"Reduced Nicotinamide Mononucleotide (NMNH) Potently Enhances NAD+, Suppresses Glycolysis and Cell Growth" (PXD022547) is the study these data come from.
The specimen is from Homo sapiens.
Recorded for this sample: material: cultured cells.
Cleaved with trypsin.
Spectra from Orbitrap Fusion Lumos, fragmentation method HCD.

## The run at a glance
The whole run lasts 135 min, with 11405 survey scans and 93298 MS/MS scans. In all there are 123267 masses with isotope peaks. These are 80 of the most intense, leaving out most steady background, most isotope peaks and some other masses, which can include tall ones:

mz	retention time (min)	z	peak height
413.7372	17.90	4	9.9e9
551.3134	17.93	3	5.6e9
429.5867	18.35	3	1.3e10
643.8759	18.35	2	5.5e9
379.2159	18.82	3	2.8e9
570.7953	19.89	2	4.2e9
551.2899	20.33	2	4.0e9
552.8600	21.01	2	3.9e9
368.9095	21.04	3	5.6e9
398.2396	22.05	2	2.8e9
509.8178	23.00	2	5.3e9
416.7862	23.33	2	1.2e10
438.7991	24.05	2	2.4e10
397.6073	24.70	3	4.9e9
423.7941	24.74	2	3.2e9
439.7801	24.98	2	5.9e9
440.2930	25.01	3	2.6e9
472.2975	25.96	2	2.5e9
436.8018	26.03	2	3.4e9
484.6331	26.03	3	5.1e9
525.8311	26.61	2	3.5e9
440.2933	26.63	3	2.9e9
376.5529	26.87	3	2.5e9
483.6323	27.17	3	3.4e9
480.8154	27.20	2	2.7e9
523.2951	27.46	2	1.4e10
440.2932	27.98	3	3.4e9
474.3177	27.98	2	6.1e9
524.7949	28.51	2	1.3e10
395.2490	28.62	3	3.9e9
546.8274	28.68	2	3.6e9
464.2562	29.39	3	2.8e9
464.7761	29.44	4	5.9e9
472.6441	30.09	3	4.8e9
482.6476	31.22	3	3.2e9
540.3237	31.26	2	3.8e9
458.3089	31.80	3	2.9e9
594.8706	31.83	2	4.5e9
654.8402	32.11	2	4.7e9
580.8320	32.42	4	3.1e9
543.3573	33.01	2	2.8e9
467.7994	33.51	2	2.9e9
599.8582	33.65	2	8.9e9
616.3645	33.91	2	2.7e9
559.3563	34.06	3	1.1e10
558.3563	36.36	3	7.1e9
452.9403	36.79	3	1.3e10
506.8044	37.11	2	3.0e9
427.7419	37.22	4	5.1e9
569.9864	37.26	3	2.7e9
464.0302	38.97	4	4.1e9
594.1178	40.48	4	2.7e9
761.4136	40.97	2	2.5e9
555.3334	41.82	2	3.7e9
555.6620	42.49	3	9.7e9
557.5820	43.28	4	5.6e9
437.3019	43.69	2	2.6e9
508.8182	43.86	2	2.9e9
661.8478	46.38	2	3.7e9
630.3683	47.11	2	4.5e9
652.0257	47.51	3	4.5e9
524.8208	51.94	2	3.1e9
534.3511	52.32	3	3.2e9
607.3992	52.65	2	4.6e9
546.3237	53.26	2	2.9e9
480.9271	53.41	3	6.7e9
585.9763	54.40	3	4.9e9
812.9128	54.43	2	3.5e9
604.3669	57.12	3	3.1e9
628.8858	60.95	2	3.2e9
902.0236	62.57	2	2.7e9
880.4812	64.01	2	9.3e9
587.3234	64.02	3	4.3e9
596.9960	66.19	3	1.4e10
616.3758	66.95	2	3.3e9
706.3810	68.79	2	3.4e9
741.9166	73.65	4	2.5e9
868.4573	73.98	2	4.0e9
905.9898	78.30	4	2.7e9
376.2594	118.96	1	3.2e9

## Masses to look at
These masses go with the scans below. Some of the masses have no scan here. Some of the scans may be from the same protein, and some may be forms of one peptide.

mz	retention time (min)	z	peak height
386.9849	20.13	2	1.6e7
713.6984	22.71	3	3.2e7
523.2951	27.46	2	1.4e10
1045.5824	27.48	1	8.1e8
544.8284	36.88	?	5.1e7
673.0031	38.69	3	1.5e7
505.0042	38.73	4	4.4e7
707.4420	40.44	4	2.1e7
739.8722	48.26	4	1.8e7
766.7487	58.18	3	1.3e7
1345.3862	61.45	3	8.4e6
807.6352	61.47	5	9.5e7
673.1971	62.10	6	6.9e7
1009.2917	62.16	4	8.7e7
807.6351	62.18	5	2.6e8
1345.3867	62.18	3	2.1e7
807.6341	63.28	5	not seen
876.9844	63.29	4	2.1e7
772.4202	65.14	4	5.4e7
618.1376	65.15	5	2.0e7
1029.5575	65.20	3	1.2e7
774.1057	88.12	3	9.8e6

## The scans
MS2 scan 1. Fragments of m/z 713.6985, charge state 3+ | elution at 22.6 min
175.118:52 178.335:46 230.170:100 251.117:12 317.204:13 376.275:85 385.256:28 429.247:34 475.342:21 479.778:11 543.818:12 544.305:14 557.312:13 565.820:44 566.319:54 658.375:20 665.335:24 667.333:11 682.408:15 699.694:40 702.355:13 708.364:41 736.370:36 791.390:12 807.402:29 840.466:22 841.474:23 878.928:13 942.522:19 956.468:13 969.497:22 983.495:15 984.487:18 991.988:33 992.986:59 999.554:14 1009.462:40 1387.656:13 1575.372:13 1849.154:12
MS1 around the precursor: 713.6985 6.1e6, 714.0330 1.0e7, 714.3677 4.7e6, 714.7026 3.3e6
Assignments: 175.12: y1, 385.26: y3, 429.25: y7(2+), 479.78: y8(2+), 565.82: y10(2+), 702.36: y13(2+), 317.20: b1, 665.34: b5, 736.37: b6, 807.40: b7, 1009.46: b9, 840.47: y7-17, 557.31: y10-17(2+), 230.17: whole tag, 566.32: y10(2+) 13C, 841.47: y7-17 13C
Leading candidate: (tmt)-SSSSSAASDTATSTQRPLR
Conf.: almost certain

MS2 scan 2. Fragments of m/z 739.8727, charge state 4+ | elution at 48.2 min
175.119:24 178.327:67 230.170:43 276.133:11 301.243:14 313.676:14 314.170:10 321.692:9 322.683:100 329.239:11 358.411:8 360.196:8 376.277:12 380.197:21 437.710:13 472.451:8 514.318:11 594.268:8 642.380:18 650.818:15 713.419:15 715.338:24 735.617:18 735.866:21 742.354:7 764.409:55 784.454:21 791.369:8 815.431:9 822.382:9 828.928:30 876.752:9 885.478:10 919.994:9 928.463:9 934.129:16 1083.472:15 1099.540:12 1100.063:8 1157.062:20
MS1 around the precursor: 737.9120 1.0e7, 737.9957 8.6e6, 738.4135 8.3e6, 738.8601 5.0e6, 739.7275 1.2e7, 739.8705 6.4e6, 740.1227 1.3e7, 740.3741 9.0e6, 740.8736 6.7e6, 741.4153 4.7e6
Assignments: 175.12: y1, 360.20: y3, 322.68: y5(2+), 380.20: y6(2+), 437.71: y7(2+), 594.27: y10(2+), 650.82: y11(2+), 715.34: y12(2+), 822.38: y14(2+), 791.37: y21(3+), 876.75: y25(3+), 329.24: b1, 514.32: b4, 642.38: b6, 713.42: b7, 784.45: b8, 764.41: b14(2+), 828.93: b15(2+), 885.48: b16(2+), 1099.54: b20(2+), 1157.06: b21(2+), 314.17: y5-17(2+), 742.35: y6-17, 1083.47: y9-17, 919.99: b17-18(2+), 301.24: a1, 735.62: precursor-17(4+), 230.17: whole tag, 735.87: precursor-17(4+) 13C
Leading candidate: (tmt)-VGAGAGAAPFREVDEISPEDDQRANR
Conf.: almost certain

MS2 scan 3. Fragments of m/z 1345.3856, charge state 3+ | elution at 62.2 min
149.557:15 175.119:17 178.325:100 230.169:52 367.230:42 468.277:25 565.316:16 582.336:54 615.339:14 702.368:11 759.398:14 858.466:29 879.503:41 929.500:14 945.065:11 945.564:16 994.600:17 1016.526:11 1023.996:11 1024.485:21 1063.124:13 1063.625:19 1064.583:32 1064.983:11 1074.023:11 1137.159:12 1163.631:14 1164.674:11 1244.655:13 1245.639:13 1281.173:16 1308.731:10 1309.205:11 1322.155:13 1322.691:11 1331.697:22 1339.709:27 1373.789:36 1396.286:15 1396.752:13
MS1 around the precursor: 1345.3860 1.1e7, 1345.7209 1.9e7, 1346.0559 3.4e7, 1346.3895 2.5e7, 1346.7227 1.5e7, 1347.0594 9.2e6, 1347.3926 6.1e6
Assignments: 175.12: y1, 582.34: y6, 879.50: y9, 1064.58: y11, 1163.63: y12, 1373.79: y14, 945.07: y17(2+), 994.60: y18(2+), 1063.12: y19(2+), 1308.73: y24(2+), 367.23: b1, 468.28: b2, 615.34: b3, 702.37: b4, 759.40: b5, 858.47: b6, 929.50: b7, 1016.53: b8, 1244.66: b10, 1331.70: b11, 1024.00: b18(2+), 565.32: y6-17, 1322.69: b22-17(2+), 1339.71: precursor-17(3+), 230.17: whole tag, 945.56: y17(2+) 13C, 1063.63: y19(2+) 13C
Leading candidate: (tmt)-HTFSGVASVESSSGEAFHVGK(tmt)TPIVGQPSIPGGPVR
Conf.: almost certain

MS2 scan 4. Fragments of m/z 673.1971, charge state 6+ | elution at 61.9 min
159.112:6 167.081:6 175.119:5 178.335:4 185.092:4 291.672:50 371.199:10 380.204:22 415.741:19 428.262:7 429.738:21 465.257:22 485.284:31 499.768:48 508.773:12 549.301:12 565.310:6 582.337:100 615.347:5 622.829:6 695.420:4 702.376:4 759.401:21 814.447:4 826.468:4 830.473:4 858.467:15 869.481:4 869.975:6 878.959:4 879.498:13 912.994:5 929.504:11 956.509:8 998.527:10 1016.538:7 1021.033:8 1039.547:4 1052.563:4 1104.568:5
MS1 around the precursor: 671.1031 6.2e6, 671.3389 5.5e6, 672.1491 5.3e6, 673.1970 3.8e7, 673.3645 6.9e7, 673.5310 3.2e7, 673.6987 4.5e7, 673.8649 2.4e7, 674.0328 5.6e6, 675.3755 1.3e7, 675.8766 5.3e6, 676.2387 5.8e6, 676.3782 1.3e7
The same neutral mass as scan 3, in a different charge state and at about the same time. Shared peaks include scan 3's b4, b5, b6, b7, b8, y1, y6 and y9.
Assignments: 175.12: y1, 428.26: y4, 485.28: y5, 582.34: y6, 291.67: y6(2+), 695.42: y7, 879.50: y9, 615.35: b3, 702.38: b4, 759.40: b5, 380.20: b5(2+), 858.47: b6, 429.74: b6(2+), 929.50: b7, 465.26: b7(2+), 1016.54: b8, 508.77: b8(2+), 622.83: b10(2+), 1052.56: b27(3+), 565.31: y6-17, 371.20: b5-18(2+), 998.53: b8-18, 499.77: b8-18(2+), 549.30: b9-18(2+), 830.47: a6, 167.08: int. PS-18, 185.09: int. PS
Leading candidate: (tmt)-HTFSGVASVESSSGEAFHVGK(tmt)TPIVGQPSIPGGPVR
Conf.: highly likely

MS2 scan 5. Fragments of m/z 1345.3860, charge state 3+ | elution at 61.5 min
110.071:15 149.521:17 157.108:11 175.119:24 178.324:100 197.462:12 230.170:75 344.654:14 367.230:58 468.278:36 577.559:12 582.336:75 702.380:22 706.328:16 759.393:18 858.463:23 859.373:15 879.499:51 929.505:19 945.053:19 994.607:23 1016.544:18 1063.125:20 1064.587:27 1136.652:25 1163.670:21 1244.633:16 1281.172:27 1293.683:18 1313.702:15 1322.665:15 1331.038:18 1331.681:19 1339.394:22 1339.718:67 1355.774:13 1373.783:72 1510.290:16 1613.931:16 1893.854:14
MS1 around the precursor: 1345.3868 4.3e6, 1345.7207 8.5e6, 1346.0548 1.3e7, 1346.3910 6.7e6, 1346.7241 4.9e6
The same precursor as scan 3. The peaks in common include scan 3's y1, y6, y9, y11, y14, y17(2+), y18(2+) and y19(2+).
Assignments: 175.12: y1, 582.34: y6, 879.50: y9, 1064.59: y11, 1163.67: y12, 1373.78: y14, 945.05: y17(2+), 994.61: y18(2+), 1063.13: y19(2+), 1136.65: y20(2+), 367.23: b1, 468.28: b2, 702.38: b4, 759.39: b5, 858.46: b6, 929.51: b7, 1016.54: b8, 1244.63: b10, 1331.68: b11, 157.11: y1-18, 1355.77: y14-18, 1322.67: b22-17(2+), 1339.39: precursor-18(3+), 1339.72: precursor-17(3+), 110.07: imm. H, 230.17: whole tag
Leading candidate: (tmt)-HTFSGVASVESSSGEAFHVGK(tmt)TPIVGQPSIPGGPVR
Conf.: almost certain

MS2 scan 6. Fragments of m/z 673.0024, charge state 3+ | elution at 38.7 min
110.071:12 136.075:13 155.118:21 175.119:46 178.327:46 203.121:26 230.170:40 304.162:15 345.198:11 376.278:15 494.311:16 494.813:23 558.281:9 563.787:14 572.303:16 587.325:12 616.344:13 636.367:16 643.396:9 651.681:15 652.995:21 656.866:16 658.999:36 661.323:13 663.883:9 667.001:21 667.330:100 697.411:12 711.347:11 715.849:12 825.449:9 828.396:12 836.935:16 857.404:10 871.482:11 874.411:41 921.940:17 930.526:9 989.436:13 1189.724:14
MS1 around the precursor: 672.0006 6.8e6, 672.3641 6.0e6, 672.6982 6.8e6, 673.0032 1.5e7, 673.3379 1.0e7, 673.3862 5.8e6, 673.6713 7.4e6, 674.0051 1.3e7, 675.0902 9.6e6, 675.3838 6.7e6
Assignments: 175.12: y1, 304.16: y2, 711.35: y5, 874.41: y6, 989.44: y7, 715.85: y10(2+), 345.20: b1, 587.33: b3, 572.30: b7(2+), 921.94: b12(2+), 828.40: y12-17(2+), 563.79: b7-17(2+), 667.00: precursor-18(3+), 667.33: precursor-17(3+), 136.08: imm. Y, 230.17: whole tag
Leading candidate: (tmt)-DLERERDYPFYER
Conf.: almost certain

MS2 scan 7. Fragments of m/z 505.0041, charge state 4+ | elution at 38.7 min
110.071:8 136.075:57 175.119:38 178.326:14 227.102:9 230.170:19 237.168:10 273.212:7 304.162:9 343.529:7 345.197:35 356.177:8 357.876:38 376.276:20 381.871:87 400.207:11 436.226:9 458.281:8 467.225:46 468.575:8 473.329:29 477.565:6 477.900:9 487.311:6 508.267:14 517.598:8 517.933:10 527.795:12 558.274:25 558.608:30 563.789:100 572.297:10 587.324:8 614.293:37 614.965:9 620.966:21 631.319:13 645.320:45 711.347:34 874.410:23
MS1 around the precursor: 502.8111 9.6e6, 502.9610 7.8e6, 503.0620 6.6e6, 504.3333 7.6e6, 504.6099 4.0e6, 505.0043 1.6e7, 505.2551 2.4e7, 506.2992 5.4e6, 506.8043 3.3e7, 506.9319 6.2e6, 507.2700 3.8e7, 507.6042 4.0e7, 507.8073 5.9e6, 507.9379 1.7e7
Same neutral mass as scan 6, in a different charge state and at about the same time. Recurring here: that scan's b1, b3, b7(2+), y1, y2, y5 and y6.
Assignments: 175.12: y1, 304.16: y2, 467.23: y3, 614.29: y4, 711.35: y5, 356.18: y5(2+), 874.41: y6, 477.57: y10(3+), 558.27: y12(3+), 345.20: b1, 458.28: b2, 587.32: b3, 343.53: b6(3+), 572.30: b7(2+), 381.87: b7(3+), 436.23: b8(3+), 468.58: b9(3+), 517.60: b10(3+), 614.97: b12(3+), 563.79: b7-17(2+), 645.32: b8-17(2+), 136.08: imm. Y, 230.17: whole tag, 477.90: y10(3+) 13C, 517.93: b10(3+) 13C, 558.61: y12(3+) 13C
Leading candidate: (tmt)-DLERERDYPFYER
Conf.: almost certain

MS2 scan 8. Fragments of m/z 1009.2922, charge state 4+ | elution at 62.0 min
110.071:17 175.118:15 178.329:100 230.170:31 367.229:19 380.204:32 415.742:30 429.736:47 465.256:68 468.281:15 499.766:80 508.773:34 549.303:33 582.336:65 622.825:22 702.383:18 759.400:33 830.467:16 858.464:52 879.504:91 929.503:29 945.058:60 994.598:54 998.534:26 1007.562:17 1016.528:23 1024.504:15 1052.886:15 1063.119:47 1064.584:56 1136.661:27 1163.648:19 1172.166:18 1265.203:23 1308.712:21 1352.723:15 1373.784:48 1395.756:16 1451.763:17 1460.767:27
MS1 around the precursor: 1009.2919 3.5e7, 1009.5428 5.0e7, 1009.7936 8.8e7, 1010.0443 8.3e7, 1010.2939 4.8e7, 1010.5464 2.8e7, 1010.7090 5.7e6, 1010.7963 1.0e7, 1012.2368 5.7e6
The same neutral mass as scan 4, in a different charge state and at about the same time. Shared peaks include that scan's b7, b7(2+), b8, b8(2+), b10(2+), y1, y6 and y9.
Assignments: 175.12: y1, 582.34: y6, 879.50: y9, 1007.56: y10, 1064.58: y11, 1163.65: y12, 1373.78: y14, 945.06: y17(2+), 994.60: y18(2+), 1063.12: y19(2+), 1136.66: y20(2+), 1172.17: y21(2+), 1265.20: y23(2+), 1308.71: y24(2+), 1395.76: y26(2+), 367.23: b1, 468.28: b2, 702.38: b4, 759.40: b5, 380.20: b5(2+), 858.46: b6, 429.74: b6(2+), 929.50: b7, 465.26: b7(2+), 1016.53: b8, 508.77: b8(2+), 622.83: b10(2+), 1451.76: y27-17(2+), 998.53: b8-18, 499.77: b8-18(2+), 549.30: b9-18(2+), 830.47: a6, 110.07: imm. H, 230.17: whole tag
Leading candidate: (tmt)-HTFSGVASVESSSGEAFHVGK(tmt)TPIVGQPSIPGGPVR
Conf.: almost certain

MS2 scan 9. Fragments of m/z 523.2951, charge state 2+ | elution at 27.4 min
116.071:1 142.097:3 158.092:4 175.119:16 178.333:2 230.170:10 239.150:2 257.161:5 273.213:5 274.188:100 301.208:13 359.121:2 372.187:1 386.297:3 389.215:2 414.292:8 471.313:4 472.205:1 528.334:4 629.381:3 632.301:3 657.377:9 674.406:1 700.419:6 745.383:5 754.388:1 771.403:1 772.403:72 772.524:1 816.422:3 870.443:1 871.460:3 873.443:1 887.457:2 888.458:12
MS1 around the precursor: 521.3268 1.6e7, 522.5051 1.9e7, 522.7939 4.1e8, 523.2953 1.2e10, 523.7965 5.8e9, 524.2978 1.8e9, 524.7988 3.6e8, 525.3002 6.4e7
Assignments: 175.12: y1, 274.19: y2, 389.22: y3, 632.30: y6, 745.38: y7, 301.21: b1, 414.29: b2, 471.31: b3, 528.33: b4, 657.38: b5, 772.40: b6, 158.09: y1-17, 257.16: y2-17, 372.19: y3-17, 754.39: b6-18, 273.21: a1, 386.30: a2, 629.38: a5, 359.12: int. GGED, 230.17: whole tag
Leading candidate: (tmt)-ALGGEDVR
Conf.: almost certain

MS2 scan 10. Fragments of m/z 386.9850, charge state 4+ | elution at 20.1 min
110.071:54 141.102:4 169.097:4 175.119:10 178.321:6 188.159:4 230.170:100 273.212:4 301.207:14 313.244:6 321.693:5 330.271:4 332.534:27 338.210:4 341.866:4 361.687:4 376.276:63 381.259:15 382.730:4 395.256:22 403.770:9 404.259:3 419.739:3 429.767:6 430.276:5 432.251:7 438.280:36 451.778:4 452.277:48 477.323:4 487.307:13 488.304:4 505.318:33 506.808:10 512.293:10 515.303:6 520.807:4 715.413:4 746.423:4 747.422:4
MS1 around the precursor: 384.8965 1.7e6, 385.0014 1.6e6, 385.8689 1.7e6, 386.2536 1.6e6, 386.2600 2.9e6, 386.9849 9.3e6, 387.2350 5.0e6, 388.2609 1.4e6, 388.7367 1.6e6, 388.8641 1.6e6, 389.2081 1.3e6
Assignments: 376.28: y1, 505.32: y2, 321.69: y3(2+), 301.21: b1, 432.25: b2, 395.26: b3(2+), 452.28: b4(2+), 520.81: b5(2+), 487.31: y2-18, 512.29: b5-17(2+), 273.21: a1, 382.73: precursor-17(4+), 110.07: imm. H, 230.17: whole tag
Leading candidate: (tmt)-AMK(tmt)NHEK(tmt)
Conf.: highly likely

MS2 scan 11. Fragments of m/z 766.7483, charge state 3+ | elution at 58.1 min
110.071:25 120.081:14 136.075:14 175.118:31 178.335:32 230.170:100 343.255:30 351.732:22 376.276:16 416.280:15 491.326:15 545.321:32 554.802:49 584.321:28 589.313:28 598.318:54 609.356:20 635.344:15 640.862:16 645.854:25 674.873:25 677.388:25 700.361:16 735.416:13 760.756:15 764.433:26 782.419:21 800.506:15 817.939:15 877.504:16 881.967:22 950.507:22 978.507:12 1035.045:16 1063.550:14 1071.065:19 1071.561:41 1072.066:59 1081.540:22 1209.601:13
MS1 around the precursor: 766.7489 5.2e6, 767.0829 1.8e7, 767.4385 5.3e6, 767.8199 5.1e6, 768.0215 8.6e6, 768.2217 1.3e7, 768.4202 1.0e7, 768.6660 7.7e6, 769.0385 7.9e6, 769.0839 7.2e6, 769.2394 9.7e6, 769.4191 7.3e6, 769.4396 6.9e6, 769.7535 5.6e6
Assignments: 175.12: y1, 735.42: y6, 950.51: y8, 1081.54: y9, 1209.60: y10, 978.51: y14(2+), 343.26: b1, 416.28: b3(2+), 545.32: b5(2+), 609.36: b6(2+), 674.87: b7(2+), 782.42: b9(2+), 817.94: b10(2+), 881.97: b11(2+), 1063.55: y9-18, 760.76: precursor-18(3+), 120.08: imm. F, 230.17: whole tag
Leading candidate: (tmt)-LMK(tmt)EEQMSQAQLFTR
Conf.: almost certain

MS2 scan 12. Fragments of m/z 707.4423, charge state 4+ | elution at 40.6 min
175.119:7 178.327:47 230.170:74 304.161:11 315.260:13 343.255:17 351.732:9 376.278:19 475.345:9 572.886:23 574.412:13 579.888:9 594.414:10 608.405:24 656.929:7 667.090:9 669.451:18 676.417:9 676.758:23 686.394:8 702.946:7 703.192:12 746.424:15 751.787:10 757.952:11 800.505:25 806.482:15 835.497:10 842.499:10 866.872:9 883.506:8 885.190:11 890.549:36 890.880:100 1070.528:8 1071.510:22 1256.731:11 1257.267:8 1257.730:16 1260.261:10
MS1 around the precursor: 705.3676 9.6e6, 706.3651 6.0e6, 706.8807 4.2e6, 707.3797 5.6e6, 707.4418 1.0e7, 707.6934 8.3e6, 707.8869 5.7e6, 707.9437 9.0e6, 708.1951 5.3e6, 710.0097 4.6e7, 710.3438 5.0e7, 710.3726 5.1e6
Assignments: 376.28: y1, 475.35: y2, 574.41: y3, 800.51: y5, 757.95: y9(2+), 806.48: y10(2+), 572.89: b4(2+), 608.41: b5(2+), 656.93: b6(2+), 835.50: b9(2+), 676.42: b10(3+), 751.79: b12(3+), 702.95: precursor-18(4+), 703.19: precursor-17(4+), 230.17: whole tag
Leading candidate: (tmt)-AK(tmt)K(tmt)EAPPMEK(tmt)PEVVK(tmt)
Conf.: almost certain

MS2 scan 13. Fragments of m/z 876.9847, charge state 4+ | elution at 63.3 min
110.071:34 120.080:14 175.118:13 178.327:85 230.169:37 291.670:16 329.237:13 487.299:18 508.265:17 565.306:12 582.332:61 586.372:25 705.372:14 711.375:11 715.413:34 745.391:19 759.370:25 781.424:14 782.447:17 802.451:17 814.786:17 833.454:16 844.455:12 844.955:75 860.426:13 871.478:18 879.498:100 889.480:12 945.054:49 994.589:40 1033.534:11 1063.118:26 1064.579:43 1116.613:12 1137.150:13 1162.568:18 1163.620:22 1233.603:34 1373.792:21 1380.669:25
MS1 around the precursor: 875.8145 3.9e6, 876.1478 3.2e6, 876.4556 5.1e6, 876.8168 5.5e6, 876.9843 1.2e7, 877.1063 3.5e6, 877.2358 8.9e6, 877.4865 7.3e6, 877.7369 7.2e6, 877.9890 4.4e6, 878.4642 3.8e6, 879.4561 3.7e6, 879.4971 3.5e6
Compared with scan 3, the neutral mass is about 529.23 Da lighter. Recurring here: that scan's y1, y6, y9, y11, y14, y17(2+), y18(2+) and y19(2+). Shifted by that mass, divided by the ion's charge: that scan's b6 to 329.24 (b1 here), b8 to 487.30 (b3 here), b10 to 715.41 (b5 here), b18(2+) to 759.37 (b13(2+) here).
Assignments: 175.12: y1, 582.33: y6, 291.67: y6(2+), 782.45: y8, 879.50: y9, 1064.58: y11, 1373.79: y14, 945.05: y17(2+), 994.59: y18(2+), 1063.12: y19(2+), 329.24: b1, 487.30: b3, 586.37: b4, 715.41: b5, 802.45: b6, 889.48: b7, 1033.53: b9, 1162.57: b10, 1233.60: b11, 1380.67: b12, 759.37: b13(2+), 711.38: b17(3+), 781.42: b19(3+), 833.45: b21(3+), 565.31: y6-17, 110.07: imm. H, 120.08: imm. F, 230.17: whole tag
Leading candidate: (tmt)-VASVESSSGEAFHVGK(tmt)TPIVGQPSIPGGPVR
Conf.: almost certain

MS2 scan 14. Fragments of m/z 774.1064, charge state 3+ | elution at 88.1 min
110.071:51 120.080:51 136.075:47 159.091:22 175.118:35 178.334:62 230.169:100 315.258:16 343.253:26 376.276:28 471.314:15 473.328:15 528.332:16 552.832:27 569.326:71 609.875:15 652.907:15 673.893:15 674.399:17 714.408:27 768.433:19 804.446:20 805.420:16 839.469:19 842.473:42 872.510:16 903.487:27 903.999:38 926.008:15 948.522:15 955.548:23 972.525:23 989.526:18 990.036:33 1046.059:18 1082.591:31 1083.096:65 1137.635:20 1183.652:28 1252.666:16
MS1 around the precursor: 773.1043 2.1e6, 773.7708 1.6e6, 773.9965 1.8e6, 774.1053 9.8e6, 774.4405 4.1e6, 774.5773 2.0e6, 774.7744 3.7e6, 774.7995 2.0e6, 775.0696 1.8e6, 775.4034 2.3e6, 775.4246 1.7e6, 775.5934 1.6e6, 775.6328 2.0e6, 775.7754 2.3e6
Assignments: 175.12: y1, 1137.64: y7, 569.33: y7(2+), 1252.67: y8, 989.53: y14(2+), 343.25: b1, 471.31: b2, 528.33: b3, 714.41: b4, 842.47: b5, 955.55: b6, 1183.65: b8, 315.26: a1, 768.43: precursor-17(3+), 136.08: imm. Y, 159.09: imm. W, 230.17: whole tag, 990.04: y14(2+) 13C
Leading candidate: (tmt)-LQGWQLIDLAEEYK(tmt)R
Conf.: almost certain

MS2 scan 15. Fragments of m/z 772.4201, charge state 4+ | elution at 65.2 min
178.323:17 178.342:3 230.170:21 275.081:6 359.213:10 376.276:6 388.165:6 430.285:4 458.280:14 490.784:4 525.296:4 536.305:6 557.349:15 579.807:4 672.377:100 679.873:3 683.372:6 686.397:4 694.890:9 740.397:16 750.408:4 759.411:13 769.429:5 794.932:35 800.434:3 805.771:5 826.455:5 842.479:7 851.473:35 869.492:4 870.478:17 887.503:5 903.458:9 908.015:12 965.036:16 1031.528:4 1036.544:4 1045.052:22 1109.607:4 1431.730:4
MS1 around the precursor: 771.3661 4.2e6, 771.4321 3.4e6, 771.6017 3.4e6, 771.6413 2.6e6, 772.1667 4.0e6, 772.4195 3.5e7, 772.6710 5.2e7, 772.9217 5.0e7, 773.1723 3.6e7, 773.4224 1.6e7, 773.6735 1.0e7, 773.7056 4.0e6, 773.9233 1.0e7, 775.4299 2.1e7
Assignments: 376.28: y1, 536.31: y2, 683.37: y3, 740.40: y4, 903.46: y5, 694.89: y7(2+), 759.41: y8(2+), 794.93: y9(2+), 851.47: y10(2+), 908.02: y11(2+), 965.04: y12(2+), 1045.05: y13(2+), 579.81: b8(2+), 750.41: y8-18(2+), 1036.54: y13-17(2+), 490.78: b7-18(2+), 275.08: int. C(cam)N, 388.17: int. C(cam)NL, 230.17: whole tag
Leading candidate: EVVDPTK(tmt)C(cam)NLLAEK(tmt)QYGFC(cam)K(tmt)
Conf.: almost certain

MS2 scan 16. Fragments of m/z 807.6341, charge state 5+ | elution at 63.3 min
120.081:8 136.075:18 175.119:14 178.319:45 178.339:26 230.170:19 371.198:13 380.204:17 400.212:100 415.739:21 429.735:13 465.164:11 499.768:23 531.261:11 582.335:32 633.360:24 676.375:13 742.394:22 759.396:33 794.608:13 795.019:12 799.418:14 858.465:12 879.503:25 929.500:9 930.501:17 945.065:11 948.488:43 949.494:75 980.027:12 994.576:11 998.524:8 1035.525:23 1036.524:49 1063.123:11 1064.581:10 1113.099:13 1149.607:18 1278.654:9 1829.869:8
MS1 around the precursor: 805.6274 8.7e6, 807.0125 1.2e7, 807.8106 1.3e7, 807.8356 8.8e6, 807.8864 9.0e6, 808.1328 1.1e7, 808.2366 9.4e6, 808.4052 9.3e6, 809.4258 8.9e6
Same neutral mass as scan 3, at another charge. Shared peaks include scan 3's b6, b7, y1, y6, y9, y11, y17(2+) and y19(2+).
Assignments: 175.12: y1, 582.34: y6, 879.50: y9, 1064.58: y11, 945.07: y17(2+), 1063.12: y19(2+), 759.40: b5, 380.20: b5(2+), 858.47: b6, 429.74: b6(2+), 929.50: b7, 371.20: b5-18(2+), 998.52: b8-18, 499.77: b8-18(2+), 120.08: imm. F, 230.17: whole tag
Leading candidate: (tmt)-HTFSGVASVESSSGEAFHVGK(tmt)TPIVGQPSIPGGPVR
Conf.: highly likely

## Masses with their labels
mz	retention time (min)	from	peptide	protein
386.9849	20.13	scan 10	(tmt)-AMK(tmt)NHEK(tmt)	DNAJC21
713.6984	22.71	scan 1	(tmt)-SSSSSAASDTATSTQRPLR	RBM15
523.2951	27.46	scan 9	(tmt)-ALGGEDVR	AHSG of Bos taurus, a contaminant
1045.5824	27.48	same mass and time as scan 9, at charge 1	(tmt)-ALGGEDVR	AHSG of Bos taurus, a contaminant
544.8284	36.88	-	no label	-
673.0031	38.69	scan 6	(tmt)-DLERERDYPFYER	RBM15
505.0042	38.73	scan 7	(tmt)-DLERERDYPFYER	RBM15
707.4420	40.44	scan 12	(tmt)-AK(tmt)K(tmt)EAPPMEK(tmt)PEVVK(tmt)	RPS15
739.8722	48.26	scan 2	(tmt)-VGAGAGAAPFREVDEISPEDDQRANR	RBM15
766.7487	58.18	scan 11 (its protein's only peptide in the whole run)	(tmt)-LMK(tmt)EEQMSQAQLFTR	THEM4 (rests on one peptide)
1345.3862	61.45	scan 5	(tmt)-HTFSGVASVESSSGEAFHVGK(tmt)TPIVGQPSIPGGPVR	AHSG of Bos taurus, a contaminant
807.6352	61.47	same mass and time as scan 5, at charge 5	(tmt)-HTFSGVASVESSSGEAFHVGK(tmt)TPIVGQPSIPGGPVR	AHSG of Bos taurus, a contaminant
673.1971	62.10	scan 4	(tmt)-HTFSGVASVESSSGEAFHVGK(tmt)TPIVGQPSIPGGPVR	AHSG of Bos taurus, a contaminant
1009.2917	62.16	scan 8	(tmt)-HTFSGVASVESSSGEAFHVGK(tmt)TPIVGQPSIPGGPVR	AHSG of Bos taurus, a contaminant
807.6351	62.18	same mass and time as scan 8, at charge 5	(tmt)-HTFSGVASVESSSGEAFHVGK(tmt)TPIVGQPSIPGGPVR	AHSG of Bos taurus, a contaminant
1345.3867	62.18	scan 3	(tmt)-HTFSGVASVESSSGEAFHVGK(tmt)TPIVGQPSIPGGPVR	AHSG of Bos taurus, a contaminant
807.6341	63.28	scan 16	(tmt)-HTFSGVASVESSSGEAFHVGK(tmt)TPIVGQPSIPGGPVR	AHSG of Bos taurus, a contaminant
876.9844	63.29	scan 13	(tmt)-VASVESSSGEAFHVGK(tmt)TPIVGQPSIPGGPVR	AHSG of Bos taurus, a contaminant
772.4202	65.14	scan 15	EVVDPTK(tmt)C(cam)NLLAEK(tmt)QYGFC(cam)K(tmt)	AHSG of Bos taurus, a contaminant
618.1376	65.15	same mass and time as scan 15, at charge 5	EVVDPTK(tmt)C(cam)NLLAEK(tmt)QYGFC(cam)K(tmt)	AHSG of Bos taurus, a contaminant
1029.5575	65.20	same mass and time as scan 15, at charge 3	EVVDPTK(tmt)C(cam)NLLAEK(tmt)QYGFC(cam)K(tmt)	AHSG of Bos taurus, a contaminant
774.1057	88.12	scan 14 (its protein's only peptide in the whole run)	(tmt)-LQGWQLIDLAEEYK(tmt)R	MTMR6 (rests on one peptide)

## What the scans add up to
- Scans 1, 2, 6 and 7: 3 peptides of RNA-binding protein 15 (RBM15, Q96T37). These scans cover residues 326-338, 349-374 and 871-889 of its 977 residues.
- Scans 3, 4, 5, 8, 9, 13, 15 and 16: 4 peptides of Alpha-2-HS-glycoprotein (AHSG, P12763, Bos taurus), a common contaminant. These scans cover residues 212-231, 238-245 and 313-348 of its 359 residues.